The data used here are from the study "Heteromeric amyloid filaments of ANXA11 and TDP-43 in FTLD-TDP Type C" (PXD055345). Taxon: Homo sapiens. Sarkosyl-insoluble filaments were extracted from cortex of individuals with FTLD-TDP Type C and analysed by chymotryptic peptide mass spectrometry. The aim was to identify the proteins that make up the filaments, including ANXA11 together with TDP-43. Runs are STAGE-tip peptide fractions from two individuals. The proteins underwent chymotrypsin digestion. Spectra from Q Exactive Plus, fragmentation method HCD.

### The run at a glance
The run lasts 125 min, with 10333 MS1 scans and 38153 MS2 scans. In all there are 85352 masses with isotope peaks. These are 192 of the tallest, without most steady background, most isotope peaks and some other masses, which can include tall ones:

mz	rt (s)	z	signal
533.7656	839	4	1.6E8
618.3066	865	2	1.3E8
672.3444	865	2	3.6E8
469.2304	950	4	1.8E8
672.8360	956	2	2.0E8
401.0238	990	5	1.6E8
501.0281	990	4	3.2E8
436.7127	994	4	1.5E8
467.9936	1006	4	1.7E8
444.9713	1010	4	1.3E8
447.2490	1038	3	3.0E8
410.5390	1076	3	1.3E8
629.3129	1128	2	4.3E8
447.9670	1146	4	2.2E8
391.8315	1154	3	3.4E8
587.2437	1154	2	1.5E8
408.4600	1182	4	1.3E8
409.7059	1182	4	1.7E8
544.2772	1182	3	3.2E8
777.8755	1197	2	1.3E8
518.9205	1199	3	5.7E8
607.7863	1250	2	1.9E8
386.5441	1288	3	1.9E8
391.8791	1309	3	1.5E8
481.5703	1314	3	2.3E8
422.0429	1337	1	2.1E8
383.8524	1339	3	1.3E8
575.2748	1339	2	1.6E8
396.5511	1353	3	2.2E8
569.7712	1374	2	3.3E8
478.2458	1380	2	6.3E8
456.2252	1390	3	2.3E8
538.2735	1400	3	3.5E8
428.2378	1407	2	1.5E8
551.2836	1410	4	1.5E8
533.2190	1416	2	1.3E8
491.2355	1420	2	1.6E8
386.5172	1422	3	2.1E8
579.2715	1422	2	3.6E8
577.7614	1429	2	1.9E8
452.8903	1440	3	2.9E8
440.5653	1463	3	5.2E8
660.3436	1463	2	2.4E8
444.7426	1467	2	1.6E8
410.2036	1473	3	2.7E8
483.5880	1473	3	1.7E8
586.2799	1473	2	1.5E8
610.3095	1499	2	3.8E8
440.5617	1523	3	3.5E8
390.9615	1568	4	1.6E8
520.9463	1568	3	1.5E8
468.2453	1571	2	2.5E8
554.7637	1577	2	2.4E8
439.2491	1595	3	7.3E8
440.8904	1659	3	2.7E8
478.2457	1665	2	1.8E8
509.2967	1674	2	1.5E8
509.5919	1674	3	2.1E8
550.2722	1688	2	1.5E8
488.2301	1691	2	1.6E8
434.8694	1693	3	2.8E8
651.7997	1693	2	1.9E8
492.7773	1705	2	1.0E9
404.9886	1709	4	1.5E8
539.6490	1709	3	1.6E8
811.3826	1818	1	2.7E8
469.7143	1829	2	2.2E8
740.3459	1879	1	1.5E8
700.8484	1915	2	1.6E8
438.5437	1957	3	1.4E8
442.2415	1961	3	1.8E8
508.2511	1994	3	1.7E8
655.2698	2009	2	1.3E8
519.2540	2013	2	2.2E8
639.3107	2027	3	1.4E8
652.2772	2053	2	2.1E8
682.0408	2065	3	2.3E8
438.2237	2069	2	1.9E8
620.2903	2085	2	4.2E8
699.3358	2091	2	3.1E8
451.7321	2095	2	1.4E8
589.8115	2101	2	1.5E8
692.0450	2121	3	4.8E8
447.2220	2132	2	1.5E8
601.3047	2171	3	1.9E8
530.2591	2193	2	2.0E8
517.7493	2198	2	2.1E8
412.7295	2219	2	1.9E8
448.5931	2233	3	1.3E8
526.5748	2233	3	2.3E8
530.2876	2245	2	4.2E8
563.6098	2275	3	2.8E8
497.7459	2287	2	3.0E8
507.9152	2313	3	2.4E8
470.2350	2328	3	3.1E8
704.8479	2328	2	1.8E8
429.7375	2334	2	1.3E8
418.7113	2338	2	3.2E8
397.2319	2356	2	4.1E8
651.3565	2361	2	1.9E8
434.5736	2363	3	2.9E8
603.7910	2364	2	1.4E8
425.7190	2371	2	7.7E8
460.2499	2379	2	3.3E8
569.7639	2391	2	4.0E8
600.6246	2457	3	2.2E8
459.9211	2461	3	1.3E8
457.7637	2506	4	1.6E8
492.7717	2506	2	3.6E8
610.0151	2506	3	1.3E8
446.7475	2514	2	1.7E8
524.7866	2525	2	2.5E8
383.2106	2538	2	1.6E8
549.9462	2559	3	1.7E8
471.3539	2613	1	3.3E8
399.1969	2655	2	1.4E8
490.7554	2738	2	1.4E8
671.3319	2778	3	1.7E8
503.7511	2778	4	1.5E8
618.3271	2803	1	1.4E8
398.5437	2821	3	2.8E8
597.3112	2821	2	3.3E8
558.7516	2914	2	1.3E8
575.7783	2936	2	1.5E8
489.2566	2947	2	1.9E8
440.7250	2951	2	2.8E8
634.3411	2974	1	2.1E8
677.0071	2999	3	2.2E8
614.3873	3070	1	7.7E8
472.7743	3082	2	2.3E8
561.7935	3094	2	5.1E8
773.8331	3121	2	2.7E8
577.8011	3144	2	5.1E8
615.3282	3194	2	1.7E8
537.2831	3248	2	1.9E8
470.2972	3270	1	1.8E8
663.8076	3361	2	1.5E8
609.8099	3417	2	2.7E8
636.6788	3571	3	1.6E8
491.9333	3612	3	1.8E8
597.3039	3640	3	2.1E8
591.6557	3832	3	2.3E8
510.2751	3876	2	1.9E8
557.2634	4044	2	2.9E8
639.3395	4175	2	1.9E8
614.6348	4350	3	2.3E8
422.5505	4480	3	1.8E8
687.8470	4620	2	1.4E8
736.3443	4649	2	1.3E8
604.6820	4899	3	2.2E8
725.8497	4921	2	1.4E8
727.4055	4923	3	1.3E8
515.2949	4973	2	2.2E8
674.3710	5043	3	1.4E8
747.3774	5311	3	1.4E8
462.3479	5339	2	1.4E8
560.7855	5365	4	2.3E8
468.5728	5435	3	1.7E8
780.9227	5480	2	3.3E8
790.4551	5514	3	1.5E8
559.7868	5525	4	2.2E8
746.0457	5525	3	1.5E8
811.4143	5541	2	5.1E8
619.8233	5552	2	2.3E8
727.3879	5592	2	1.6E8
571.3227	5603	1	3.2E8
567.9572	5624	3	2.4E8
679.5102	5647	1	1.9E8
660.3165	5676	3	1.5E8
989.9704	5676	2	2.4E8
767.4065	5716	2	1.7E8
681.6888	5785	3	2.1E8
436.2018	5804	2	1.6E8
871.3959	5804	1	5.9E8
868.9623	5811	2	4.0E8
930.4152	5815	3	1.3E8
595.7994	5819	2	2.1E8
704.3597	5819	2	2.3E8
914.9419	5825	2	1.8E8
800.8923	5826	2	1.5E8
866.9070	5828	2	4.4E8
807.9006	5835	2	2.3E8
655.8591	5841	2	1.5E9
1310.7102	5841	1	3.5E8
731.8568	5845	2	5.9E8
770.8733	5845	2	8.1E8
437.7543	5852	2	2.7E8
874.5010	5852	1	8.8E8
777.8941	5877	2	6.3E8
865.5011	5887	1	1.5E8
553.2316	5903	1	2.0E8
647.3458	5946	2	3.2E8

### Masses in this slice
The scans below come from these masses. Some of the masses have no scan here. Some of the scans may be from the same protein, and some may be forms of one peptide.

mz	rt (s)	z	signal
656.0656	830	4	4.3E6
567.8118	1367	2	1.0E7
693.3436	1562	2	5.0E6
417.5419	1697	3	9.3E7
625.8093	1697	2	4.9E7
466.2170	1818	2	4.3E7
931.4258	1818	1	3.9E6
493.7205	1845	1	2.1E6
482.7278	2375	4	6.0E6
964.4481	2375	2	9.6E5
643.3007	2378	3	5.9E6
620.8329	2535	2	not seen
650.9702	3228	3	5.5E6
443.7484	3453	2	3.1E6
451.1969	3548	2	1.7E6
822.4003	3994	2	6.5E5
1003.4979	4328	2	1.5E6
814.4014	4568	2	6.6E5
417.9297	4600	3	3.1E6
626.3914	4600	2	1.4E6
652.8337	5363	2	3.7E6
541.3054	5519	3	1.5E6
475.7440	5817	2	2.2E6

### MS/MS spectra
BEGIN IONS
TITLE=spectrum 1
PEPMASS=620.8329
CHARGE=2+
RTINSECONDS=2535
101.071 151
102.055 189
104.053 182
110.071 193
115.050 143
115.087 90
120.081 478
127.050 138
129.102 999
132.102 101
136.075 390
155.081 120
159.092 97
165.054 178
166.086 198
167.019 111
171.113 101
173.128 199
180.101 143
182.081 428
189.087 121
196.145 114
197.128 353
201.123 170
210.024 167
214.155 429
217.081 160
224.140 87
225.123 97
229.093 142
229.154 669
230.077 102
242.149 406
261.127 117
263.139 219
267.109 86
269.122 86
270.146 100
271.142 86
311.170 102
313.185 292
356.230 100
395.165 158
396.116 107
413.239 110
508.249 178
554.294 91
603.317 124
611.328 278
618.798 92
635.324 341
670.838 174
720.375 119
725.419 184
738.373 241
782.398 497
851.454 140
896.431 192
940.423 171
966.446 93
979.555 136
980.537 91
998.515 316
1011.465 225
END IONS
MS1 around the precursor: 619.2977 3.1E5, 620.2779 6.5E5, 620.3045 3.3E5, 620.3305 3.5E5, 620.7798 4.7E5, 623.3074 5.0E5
Identified fragments:
y2 229.15
a2 214.16
b2 242.15
y10 998.52
internal-PSK 313.19
prec-H2O++ 611.33
imm(E) 102.06
y7 725.42
a1 101.07
y4 413.24
b3-H2O 311.17
y1 132.10
b2-NH3 225.12
b2-H2O 224.14
Top hit: QLSEGPSKPSPL as its M+1 isotope
Certainty: 80%
Protein: SH3-containing GRB2-like protein 3-interacting protein 1 (SGIP1, Q9BQI5), if the peptide is right

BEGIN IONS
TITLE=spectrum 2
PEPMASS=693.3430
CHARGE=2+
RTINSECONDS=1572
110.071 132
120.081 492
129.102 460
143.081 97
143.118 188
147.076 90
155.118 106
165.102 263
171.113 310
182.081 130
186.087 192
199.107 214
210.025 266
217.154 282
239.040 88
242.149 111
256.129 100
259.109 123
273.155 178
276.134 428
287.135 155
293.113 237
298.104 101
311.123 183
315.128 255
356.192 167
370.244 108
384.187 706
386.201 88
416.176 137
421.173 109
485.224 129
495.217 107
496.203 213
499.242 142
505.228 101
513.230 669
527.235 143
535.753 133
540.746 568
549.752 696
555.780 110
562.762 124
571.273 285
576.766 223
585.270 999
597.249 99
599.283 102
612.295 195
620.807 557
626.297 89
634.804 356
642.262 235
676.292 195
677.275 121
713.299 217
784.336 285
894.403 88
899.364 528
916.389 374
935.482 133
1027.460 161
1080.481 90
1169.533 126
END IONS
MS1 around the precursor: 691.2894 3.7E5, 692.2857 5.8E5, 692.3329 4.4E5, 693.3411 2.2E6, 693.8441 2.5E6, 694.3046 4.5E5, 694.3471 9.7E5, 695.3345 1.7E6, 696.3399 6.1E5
Identified fragments: none made
Top hit: unidentified

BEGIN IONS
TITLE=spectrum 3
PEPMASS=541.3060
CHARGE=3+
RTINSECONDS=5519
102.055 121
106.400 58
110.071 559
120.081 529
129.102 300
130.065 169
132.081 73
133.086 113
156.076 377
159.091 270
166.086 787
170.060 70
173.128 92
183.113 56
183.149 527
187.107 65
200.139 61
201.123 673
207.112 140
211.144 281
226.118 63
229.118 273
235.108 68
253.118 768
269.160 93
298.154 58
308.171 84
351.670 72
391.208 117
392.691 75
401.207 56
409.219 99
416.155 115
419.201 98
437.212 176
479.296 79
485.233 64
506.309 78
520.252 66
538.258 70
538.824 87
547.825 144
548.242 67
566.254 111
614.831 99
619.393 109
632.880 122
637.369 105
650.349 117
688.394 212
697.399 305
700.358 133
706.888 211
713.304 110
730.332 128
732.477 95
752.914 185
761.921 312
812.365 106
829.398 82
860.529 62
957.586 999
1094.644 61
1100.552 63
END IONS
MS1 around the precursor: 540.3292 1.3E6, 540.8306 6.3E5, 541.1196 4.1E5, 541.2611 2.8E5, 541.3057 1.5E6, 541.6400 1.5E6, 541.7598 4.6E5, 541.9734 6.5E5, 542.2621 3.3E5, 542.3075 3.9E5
Identified fragments:
y8 957.59
y1 166.09
a2 201.12
imm(H) 110.07
imm(F) 120.08
y13++ 761.92
y12++ 697.40
b2 229.12
y12-H2O++ 688.39
y13-H2O++ 752.91
b8-NH3++ 437.21
y9++ 547.83
y11++ 632.88
imm(E) 102.06
y5 619.39
y6 732.48
internal-GLH 308.17
y8++ 479.30
y4 506.31
internal-PQ 226.12
y7 860.53
y9 1094.64
Top hit: VEEGLHPQIIIRAF
Certainty: 99%
Protein: T-complex protein 1 subunit eta (CCT7, Q99832)

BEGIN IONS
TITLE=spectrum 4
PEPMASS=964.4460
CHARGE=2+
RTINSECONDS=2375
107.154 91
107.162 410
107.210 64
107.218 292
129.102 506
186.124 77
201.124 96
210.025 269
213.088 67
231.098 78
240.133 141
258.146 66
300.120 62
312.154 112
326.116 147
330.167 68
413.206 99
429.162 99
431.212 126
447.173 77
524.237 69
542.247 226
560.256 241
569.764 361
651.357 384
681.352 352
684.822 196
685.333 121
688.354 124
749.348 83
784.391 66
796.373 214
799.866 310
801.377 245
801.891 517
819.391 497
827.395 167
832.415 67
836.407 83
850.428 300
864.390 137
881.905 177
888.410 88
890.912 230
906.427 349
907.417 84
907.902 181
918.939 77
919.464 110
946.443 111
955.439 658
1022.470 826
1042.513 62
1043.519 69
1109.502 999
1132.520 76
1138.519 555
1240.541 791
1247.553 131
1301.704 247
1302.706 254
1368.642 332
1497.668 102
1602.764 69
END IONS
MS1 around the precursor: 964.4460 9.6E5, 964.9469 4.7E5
Identified fragments:
y9 1109.50
y8 1022.47
y10 1240.54
prec-H2O++ 955.44
b14++ 801.89
b7 819.39
y5 681.35
b8 906.43
y11 1368.64
y13++ 799.87
b7-H2O 801.38
b5 560.26
b5-H2O 542.25
y6 796.37
y11++ 684.82
y15++ 907.90
b15++ 881.91
y2 326.12
internal-EK-H2O 240.13
y14++ 864.39
b11 1247.55
b4 431.21
b6 688.35
b3-H2O 312.15
y12 1497.67
b4-H2O 413.21
internal-SPED 429.16
b2 201.12
b8-H2O 888.41
y7-H2O 907.42
y12++ 749.35
internal-ET 231.10
internal-SETE 447.17
b10 1132.52
b14 1602.76
b3 330.17
internal-ET-H2O 213.09
internal-EK 258.15
Top hit: LSETEKMSPEDRAKC[+57.0215]F
Certainty: 99%
Protein: Ubiquitin carboxyl-terminal hydrolase isozyme L1 (UCHL1, P09936)

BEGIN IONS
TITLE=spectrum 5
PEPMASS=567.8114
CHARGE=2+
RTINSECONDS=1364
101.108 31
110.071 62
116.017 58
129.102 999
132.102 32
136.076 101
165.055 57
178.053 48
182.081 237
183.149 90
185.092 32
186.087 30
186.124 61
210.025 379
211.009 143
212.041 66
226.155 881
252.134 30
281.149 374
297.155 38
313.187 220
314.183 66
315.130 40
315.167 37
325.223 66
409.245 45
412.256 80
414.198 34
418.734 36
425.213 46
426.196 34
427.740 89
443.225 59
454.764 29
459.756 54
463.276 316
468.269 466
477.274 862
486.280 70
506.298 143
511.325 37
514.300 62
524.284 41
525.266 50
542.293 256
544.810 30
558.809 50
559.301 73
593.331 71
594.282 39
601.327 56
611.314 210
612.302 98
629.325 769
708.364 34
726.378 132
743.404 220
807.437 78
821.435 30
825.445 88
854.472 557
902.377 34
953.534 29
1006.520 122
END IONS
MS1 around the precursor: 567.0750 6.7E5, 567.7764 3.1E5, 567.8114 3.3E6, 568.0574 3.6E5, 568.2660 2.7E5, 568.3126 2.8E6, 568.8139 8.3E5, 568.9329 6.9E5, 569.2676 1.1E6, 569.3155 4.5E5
Identified fragments:
internal-PK 226.16
b9++ 477.27
b6 629.33
b8 854.47
b9-H2O++ 468.27
y2 281.15
b5 542.29
y1 182.08
internal-SPK 313.19
b6-H2O 611.31
y4 506.30
b7 726.38
y9 1006.52
imm(Y) 136.08
b6-NH3 612.30
b8++ 427.74
internal-VSPK 412.26
prec-NH3++ 559.30
y5 593.33
b3 314.18
internal-PKV 325.22
a5 514.30
b2 186.12
b4 443.23
a6 601.33
prec-H2O++ 558.81
b5-NH3 525.27
b4-H2O 425.21
y3 409.25
b5-H2O 524.28
internal-GQE 315.13
b3-NH3 297.16
b6++ 315.17
b8-H2O++ 418.73
internal-GQEV 414.20
b4-NH3 426.20
b7-H2O 708.36
internal-SP 185.09
a1 101.11
y7 821.44
internal-GQ 186.09
b9 953.53
Top hit: KGQEVSPKVY
Certainty: 99%
Protein: Ubiquitin carboxyl-terminal hydrolase isozyme L1 (UCHL1, P09936)

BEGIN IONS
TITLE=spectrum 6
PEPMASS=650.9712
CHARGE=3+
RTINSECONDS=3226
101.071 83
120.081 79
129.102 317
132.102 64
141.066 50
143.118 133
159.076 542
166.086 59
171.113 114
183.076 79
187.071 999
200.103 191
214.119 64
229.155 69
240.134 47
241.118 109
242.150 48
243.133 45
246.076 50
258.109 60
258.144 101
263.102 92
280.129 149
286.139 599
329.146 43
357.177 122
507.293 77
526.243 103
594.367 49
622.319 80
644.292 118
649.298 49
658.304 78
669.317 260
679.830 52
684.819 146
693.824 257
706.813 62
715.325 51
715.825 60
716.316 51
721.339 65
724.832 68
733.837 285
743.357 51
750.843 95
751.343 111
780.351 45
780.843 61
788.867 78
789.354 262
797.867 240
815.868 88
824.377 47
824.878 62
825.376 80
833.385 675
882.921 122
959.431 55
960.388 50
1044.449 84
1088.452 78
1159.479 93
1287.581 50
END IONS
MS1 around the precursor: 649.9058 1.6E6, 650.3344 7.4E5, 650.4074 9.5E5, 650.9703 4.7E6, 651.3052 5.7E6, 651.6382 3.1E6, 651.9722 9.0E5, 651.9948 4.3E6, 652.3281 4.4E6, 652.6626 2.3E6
Identified fragments:
b2 187.07
y14++ 833.39
b3 286.14
a2 159.08
y12++ 733.84
y13-NH3++ 789.35
y11++ 669.32
y13++ 797.87
internal-AQ 200.10
y2 280.13
internal-AV-CO 143.12
b4 357.18
y15++ 882.92
internal-AV 171.11
a3 258.14
y2-NH3 263.10
imm(Q) 101.07
y14-NH3++ isotope 825.38
y5 622.32
imm(F) 120.08
y13-H2O++ 788.87
y4 507.29
y12-H2O++ 724.83
internal-VN 214.12
y14-NH3++ 824.88
internal-QE 258.11
y1 166.09
internal-AVA 242.15
y14-H2O++ 824.38
internal-AQE 329.15
Top hit: DAVAQEGQC[+57.0215]RVDDKVNF
Certainty: 99%
Protein: Ubiquitin carboxyl-terminal hydrolase isozyme L1 (UCHL1, P09936)

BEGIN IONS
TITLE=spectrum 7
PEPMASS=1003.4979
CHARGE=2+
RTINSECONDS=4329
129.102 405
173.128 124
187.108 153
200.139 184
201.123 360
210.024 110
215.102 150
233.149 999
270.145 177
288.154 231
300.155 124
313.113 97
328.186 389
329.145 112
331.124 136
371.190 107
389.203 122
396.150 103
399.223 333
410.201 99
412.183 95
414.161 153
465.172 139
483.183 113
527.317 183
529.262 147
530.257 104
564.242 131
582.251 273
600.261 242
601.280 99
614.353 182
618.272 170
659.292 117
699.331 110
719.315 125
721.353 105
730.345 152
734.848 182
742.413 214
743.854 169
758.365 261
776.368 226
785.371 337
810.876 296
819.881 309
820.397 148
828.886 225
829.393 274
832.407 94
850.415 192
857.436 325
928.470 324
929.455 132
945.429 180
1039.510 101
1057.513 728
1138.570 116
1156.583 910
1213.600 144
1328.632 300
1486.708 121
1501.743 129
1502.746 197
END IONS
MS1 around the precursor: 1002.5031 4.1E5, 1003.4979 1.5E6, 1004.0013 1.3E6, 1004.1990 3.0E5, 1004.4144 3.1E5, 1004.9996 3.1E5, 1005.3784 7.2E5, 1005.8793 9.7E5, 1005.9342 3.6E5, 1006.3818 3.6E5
Identified fragments:
y2 233.15
b11 1156.58
b10 1057.51
b3 328.19
internal-VT 201.12
b16-H2O++ 785.37
b4 399.22
b8 857.44
b9 928.47
b13 1328.63
b17-H2O++ isotope 829.39
internal-TSV 288.15
b17-H2O++ 828.89
b7 742.41
y9 850.42
internal-AK 200.14
b5 527.32
b15-H2O++ 734.85
b6 614.35
internal-TSV-H2O 270.15
b15++ 743.85
a2 187.11
b2 215.10
b10++ 529.26
b12 1213.60
internal-SQD 331.12
internal-VT-CO 173.13
internal-DIA 300.16
internal-TTSV 389.20
b15 1486.71
b11-H2O 1138.57
internal-VGDG 329.15
b10-H2O 1039.51
internal-SQD-H2O 313.11
y9-H2O 832.41
Top hit: VDIAKSQDAEVGDGTTSVTL
Certainty: 99%
Protein: T-complex protein 1 subunit eta (CCT7, Q99832)

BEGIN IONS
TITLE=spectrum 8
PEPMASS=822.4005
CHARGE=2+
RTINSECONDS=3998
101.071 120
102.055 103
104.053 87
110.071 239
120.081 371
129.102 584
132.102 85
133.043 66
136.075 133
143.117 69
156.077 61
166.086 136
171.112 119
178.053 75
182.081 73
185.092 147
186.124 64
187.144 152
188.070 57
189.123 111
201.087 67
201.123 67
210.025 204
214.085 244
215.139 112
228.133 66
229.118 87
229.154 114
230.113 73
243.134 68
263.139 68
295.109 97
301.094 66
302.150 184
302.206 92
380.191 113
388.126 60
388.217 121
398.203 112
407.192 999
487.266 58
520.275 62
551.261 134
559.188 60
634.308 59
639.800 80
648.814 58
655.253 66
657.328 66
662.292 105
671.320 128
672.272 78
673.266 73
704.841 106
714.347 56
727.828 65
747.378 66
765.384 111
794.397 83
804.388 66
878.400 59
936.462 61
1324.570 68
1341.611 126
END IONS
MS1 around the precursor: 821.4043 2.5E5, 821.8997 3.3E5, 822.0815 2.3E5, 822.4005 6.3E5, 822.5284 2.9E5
Identified fragments:
imm(F) 120.08
b4 551.26
imm(Q) 101.07
y2-H2O 171.11
b6 765.38
y2 189.12
b12-H2O++ 662.29
b2 295.11
y3 302.21
imm(M) 104.05
y1 132.10
b12-NH3 1324.57
b6-H2O 747.38
imm(C(cam)) 133.04
b13++ 727.83
b8 936.46
y9 878.40
b5-H2O 634.31
b4-CH4SO 487.27
Top hit: FM[+15.9949]KQTIGNSC[+57.0215]GTIGL as its M+1 isotope
Certainty: 99%
Protein: Ubiquitin carboxyl-terminal hydrolase isozyme L1 (UCHL1, P09936)

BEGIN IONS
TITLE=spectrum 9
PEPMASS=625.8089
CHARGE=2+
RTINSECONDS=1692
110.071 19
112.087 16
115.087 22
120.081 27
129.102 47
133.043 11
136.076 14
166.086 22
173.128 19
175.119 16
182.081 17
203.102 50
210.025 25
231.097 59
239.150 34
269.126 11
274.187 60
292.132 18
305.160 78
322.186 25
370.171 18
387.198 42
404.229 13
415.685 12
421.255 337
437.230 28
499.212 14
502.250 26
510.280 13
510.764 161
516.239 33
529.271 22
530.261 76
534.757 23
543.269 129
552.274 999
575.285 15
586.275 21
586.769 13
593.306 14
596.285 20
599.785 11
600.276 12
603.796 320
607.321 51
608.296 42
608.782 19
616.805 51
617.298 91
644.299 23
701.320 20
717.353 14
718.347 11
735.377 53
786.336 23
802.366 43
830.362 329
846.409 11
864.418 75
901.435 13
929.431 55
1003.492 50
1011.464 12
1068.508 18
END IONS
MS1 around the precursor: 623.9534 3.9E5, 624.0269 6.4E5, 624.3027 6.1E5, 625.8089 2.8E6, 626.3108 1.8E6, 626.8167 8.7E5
Identified fragments:
y3 421.26
b7 830.36
y8++ 510.76
b9++ 543.27
prec-NH3++ 617.30
y2-NH3 305.16
y7 864.42
b2 231.10
b8 929.43
y6 735.38
y5 607.32
prec-H2O++ 616.81
a2 203.10
y8-NH3 1003.49
a7 802.37
b3 387.20
b4 516.24
imm(F) 120.08
y8-NH3++ 502.25
y2 322.19
b9-NH3++ 534.76
b5 644.30
y1 166.09
b6 701.32
b9-NH3 1068.51
b3-NH3 370.17
imm(R-NH3) 112.09
y9++ 575.29
b4-NH3 499.21
a8 901.44
y3-NH3 404.23
b7++ 415.69
y7-H2O 846.41
y6-NH3 718.35
Top hit: TEREQGEVRF
Certainty: 99%
Protein: Ubiquitin carboxyl-terminal hydrolase isozyme L1 (UCHL1, P09936)

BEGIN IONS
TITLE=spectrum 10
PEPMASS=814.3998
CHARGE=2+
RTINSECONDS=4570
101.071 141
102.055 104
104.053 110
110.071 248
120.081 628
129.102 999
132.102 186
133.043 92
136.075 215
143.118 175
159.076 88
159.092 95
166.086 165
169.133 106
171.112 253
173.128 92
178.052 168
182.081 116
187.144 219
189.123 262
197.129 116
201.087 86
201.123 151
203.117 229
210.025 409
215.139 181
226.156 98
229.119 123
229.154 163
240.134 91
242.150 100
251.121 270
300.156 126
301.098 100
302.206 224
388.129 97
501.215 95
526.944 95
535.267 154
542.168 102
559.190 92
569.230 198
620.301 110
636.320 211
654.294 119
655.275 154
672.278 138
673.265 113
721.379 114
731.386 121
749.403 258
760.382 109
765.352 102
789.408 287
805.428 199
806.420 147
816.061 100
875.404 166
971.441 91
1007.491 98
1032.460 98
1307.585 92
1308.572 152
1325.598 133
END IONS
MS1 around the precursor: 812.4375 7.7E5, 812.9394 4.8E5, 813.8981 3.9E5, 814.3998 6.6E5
Identified fragments:
imm(F) 120.08
a2 251.12
y2 189.12
b6 749.40
y2-H2O 171.11
y3 302.21
b5 636.32
y1 132.10
b4 535.27
b12-NH3 1308.57
b7 806.42
imm(Q) 101.07
b12 1325.60
b6-H2O 731.39
b12-H2O++ 654.29
imm(M) 104.05
y6 620.30
b9 1007.49
b12-H2O 1307.59
imm(C(cam)) 133.04
Top hit: FMKQTIGNSC[+57.0215]GTIGL as its M+1 isotope
Certainty: 99%
Protein: Ubiquitin carboxyl-terminal hydrolase isozyme L1 (UCHL1, P09936)

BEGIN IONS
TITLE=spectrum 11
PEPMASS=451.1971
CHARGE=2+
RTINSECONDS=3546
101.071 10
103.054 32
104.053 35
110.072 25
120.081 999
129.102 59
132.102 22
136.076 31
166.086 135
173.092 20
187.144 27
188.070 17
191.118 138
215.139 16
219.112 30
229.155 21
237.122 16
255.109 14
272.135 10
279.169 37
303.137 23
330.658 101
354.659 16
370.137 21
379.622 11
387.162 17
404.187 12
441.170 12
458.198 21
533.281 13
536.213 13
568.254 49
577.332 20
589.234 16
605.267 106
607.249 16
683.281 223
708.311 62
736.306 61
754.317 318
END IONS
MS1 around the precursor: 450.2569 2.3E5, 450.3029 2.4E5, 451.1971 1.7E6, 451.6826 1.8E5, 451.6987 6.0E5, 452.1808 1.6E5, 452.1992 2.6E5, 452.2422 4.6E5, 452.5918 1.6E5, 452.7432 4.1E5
Identified fragments:
imm(F) 120.08
y6 754.32
y5 683.28
a2 191.12
y1 166.09
b5 605.27
a6 708.31
b6 736.31
y4 568.25
imm(M) 104.05
b2 219.11
b5++ 303.14
internal-ADRD 458.20
internal-DRD 387.16
internal-DR 272.14
Top hit: FADRDMF
Certainty: 99%
Protein: T-complex protein 1 subunit eta (CCT7, Q99832)

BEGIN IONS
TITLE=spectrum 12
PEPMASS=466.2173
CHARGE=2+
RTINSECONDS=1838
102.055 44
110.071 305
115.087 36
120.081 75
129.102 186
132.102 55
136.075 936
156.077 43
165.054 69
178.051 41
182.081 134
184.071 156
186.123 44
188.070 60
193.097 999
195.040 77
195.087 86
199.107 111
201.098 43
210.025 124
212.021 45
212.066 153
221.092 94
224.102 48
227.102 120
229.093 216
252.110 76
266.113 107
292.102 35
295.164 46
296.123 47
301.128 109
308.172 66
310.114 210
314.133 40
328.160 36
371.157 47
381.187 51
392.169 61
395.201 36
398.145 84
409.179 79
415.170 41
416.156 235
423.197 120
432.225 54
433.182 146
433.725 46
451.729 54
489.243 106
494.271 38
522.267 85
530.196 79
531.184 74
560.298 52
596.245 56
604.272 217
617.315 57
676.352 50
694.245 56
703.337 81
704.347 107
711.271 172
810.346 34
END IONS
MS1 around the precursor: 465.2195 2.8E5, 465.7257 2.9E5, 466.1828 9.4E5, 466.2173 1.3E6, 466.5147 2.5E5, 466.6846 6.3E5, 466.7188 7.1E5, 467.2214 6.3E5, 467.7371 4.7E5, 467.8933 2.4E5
Identified fragments:
imm(Y) 136.08
imm(H) 110.07
y5 604.27
b2 229.09
internal-DGH 310.11
b2-NH3 212.07
y1 182.08
internal-DGHL 423.20
y4 489.24
y6 703.34
internal-VDGH 409.18
internal-GHL 308.17
y3 432.23
y2 295.16
a2 201.10
b3 328.16
Top hit: NNVDGHLY
Certainty: 99%
Protein: Ubiquitin carboxyl-terminal hydrolase isozyme L1 (UCHL1, P09936)

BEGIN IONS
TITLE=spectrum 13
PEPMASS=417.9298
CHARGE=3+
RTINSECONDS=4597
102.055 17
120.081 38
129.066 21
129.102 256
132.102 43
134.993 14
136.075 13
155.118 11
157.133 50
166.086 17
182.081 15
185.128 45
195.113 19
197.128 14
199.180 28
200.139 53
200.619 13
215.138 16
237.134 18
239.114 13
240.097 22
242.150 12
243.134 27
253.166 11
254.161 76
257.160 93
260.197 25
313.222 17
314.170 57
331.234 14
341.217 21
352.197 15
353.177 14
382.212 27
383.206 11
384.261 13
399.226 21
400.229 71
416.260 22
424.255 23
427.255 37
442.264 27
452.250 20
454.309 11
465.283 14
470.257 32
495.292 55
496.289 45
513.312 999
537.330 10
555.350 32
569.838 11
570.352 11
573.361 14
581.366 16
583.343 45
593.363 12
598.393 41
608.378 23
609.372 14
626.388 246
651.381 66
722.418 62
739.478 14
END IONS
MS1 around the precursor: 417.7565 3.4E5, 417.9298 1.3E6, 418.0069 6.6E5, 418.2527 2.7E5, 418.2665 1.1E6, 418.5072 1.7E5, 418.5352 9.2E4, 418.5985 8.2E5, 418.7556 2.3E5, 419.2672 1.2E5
Identified fragments:
b5 513.31
b6 626.39
b5++ 257.16
internal-PR 254.16
internal-ALE 314.17
b5-H2O 495.29
b2 200.14
internal-AL-CO 157.13
y4-NH3 496.29
internal-AL 185.13
y1 132.10
a6 598.39
internal-ALEI 427.26
y2-NH3 243.13
internal-KALE 442.26
b6-H2O 608.38
y3 416.26
internal-KAL 313.22
imm(E) 102.06
b7 739.48
b6-NH3 609.37
b4 384.26
y2-H2O 242.15
b3-H2O 253.17
Top hit: AKALEIIPRQL
Certainty: 99%
Protein: T-complex protein 1 subunit eta (CCT7, Q99832)

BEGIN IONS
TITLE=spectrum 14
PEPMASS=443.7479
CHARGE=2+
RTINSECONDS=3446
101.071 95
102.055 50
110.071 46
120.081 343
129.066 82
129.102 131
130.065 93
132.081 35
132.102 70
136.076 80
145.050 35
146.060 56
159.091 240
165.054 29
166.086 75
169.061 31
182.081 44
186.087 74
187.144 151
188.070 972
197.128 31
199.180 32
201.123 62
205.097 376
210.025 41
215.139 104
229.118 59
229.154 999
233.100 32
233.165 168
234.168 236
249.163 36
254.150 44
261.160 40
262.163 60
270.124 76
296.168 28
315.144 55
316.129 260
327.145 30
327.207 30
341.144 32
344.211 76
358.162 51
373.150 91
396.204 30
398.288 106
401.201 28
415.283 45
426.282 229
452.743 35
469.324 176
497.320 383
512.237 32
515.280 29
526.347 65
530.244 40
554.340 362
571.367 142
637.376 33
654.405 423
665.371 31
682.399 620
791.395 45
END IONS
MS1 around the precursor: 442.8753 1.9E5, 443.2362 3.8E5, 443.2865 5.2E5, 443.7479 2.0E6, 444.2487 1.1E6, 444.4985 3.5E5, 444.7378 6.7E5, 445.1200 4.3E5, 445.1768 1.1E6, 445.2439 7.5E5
Identified fragments:
b7 682.40
a7 654.41
b5 497.32
y1 205.10
b6 554.34
y2-NH3 316.13
imm(W) 159.09
b4 426.28
a5 469.32
a4 398.29
imm(Q) 101.07
y3-NH3 373.15
a6 526.35
y2-H2O 315.14
b5++ 249.16
b7-NH3 665.37
Top hit: RLGVAGQW
Certainty: 99%
Protein: Ubiquitin carboxyl-terminal hydrolase isozyme L1 (UCHL1, P09936)

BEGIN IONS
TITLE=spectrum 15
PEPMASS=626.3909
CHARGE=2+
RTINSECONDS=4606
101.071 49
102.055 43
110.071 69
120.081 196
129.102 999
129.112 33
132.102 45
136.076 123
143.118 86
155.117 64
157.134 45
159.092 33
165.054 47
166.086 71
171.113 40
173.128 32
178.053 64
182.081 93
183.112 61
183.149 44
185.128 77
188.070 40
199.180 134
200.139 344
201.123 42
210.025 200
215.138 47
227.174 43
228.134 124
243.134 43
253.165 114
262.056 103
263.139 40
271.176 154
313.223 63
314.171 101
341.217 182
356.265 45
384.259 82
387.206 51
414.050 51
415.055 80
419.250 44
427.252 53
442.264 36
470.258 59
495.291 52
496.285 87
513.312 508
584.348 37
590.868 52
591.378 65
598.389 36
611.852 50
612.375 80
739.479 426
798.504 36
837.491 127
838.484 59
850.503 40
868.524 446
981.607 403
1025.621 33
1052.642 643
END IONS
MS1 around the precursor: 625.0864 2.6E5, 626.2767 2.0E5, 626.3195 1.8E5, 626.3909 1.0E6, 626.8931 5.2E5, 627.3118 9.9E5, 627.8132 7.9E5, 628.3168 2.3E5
The same neutral mass as scan 13, in a different charge state and at about the same time. The peaks in common include that scan's b2, b4 and y1.
Identified fragments:
y9 1052.64
y7 868.52
y8 981.61
b2 200.14
b3 271.18
internal-II-CO 199.18
b3-H2O 253.17
internal-ALE 314.17
b4 384.26
internal-AL 185.13
internal-KAL 313.22
b2-NH3 183.11
internal-ALEI 427.25
b5-H2O 495.29
y10++ 590.87
imm(Q) 101.07
y1 132.10
internal-AL-CO 157.13
a4 356.27
internal-II 227.17
y2-NH3 243.13
imm(E) 102.06
internal-KALE 442.26
imm(R) 129.11
Top hit: AKALEIIPRQL
Certainty: 99%
Protein: T-complex protein 1 subunit eta (CCT7, Q99832)

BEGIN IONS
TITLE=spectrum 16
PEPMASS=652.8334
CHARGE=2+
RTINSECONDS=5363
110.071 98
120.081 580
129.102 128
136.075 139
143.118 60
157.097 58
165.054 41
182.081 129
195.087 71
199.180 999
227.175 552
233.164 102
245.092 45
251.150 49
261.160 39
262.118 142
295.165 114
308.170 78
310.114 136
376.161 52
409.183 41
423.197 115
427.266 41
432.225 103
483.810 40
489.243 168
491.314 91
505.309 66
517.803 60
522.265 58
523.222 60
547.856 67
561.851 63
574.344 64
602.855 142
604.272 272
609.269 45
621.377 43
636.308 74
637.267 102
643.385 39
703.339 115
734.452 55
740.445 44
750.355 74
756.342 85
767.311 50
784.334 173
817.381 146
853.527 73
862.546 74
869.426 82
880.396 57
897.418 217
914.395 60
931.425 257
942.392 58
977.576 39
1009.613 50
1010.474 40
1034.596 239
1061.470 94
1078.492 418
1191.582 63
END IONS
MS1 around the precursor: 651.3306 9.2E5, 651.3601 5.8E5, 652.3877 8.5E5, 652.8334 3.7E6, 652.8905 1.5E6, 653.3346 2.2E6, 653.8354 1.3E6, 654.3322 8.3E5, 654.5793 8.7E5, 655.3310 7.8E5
Relative to scan 12, this peptide measures about 373.23 Da heavier. Shared peaks include scan 12's y1, y2, y3, y4, y5 and y6.
Identified fragments:
a2 199.18
imm(F) 120.08
b2 227.18
y9 1078.49
y5 604.27
y8 931.43
y4 489.24
y7 817.38
internal-FN 262.12
imm(Y) 136.08
internal-DGH 310.11
y1 182.08
internal-DGHL 423.20
y6 703.34
y2 295.17
y3 432.23
internal-LF-CO 233.16
imm(H) 110.07
y9-NH3 1061.47
internal-GHL 308.17
internal-GH 195.09
y10 1191.58
y8-NH3 914.40
internal-FNN 376.16
internal-HL 251.15
internal-VDGH 409.18
internal-LF 261.16
Top hit: ILFNNVDGHLY
Certainty: 99%
Protein: Ubiquitin carboxyl-terminal hydrolase isozyme L1 (UCHL1, P09936)

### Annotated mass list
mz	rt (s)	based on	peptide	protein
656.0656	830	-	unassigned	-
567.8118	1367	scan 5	KGQEVSPKVY	UCHL1
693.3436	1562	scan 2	unassigned	-
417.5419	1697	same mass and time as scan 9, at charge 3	TEREQGEVRF	UCHL1
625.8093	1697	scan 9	TEREQGEVRF	UCHL1
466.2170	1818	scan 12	NNVDGHLY	UCHL1
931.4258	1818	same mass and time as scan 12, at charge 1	NNVDGHLY	UCHL1
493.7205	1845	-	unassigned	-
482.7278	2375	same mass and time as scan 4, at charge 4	LSETEKMSPEDRAKC[+57.0215]F	UCHL1
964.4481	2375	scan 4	LSETEKMSPEDRAKC[+57.0215]F	UCHL1
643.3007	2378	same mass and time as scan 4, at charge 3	LSETEKMSPEDRAKC[+57.0215]F	UCHL1
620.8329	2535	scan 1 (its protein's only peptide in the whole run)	QLSEGPSKPSPL as its M+1 isotope (uncertain)	SGIP1, if the peptide is right (rests on one peptide)
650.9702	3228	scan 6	DAVAQEGQC[+57.0215]RVDDKVNF	UCHL1
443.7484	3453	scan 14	RLGVAGQW	UCHL1
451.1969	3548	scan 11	FADRDMF	CCT7
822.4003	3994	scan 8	FM[+15.9949]KQTIGNSC[+57.0215]GTIGL as its M+1 isotope	UCHL1
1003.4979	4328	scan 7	VDIAKSQDAEVGDGTTSVTL	CCT7
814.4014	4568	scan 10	FMKQTIGNSC[+57.0215]GTIGL as its M+1 isotope	UCHL1
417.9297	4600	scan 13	AKALEIIPRQL	CCT7
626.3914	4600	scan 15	AKALEIIPRQL	CCT7
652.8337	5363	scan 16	ILFNNVDGHLY	UCHL1
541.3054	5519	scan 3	VEEGLHPQIIIRAF	CCT7
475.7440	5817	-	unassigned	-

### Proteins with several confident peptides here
- Scans 3, 7, 11, 13 and 15: 4 peptides of T-complex protein 1 subunit eta (CCT7, Q99832). These scans cover residues 80-99, 112-125, 303-309 and 439-449 of its 543 residues.
- Scans 4, 5, 6, 8, 9, 10, 12, 14 and 16: 8 peptides of Ubiquitin carboxyl-terminal hydrolase isozyme L1 (UCHL1, P09936). These scans cover residues 19-26, 71-95, 118-133, 144-160, 163-173 and 205-214 of its 223 residues.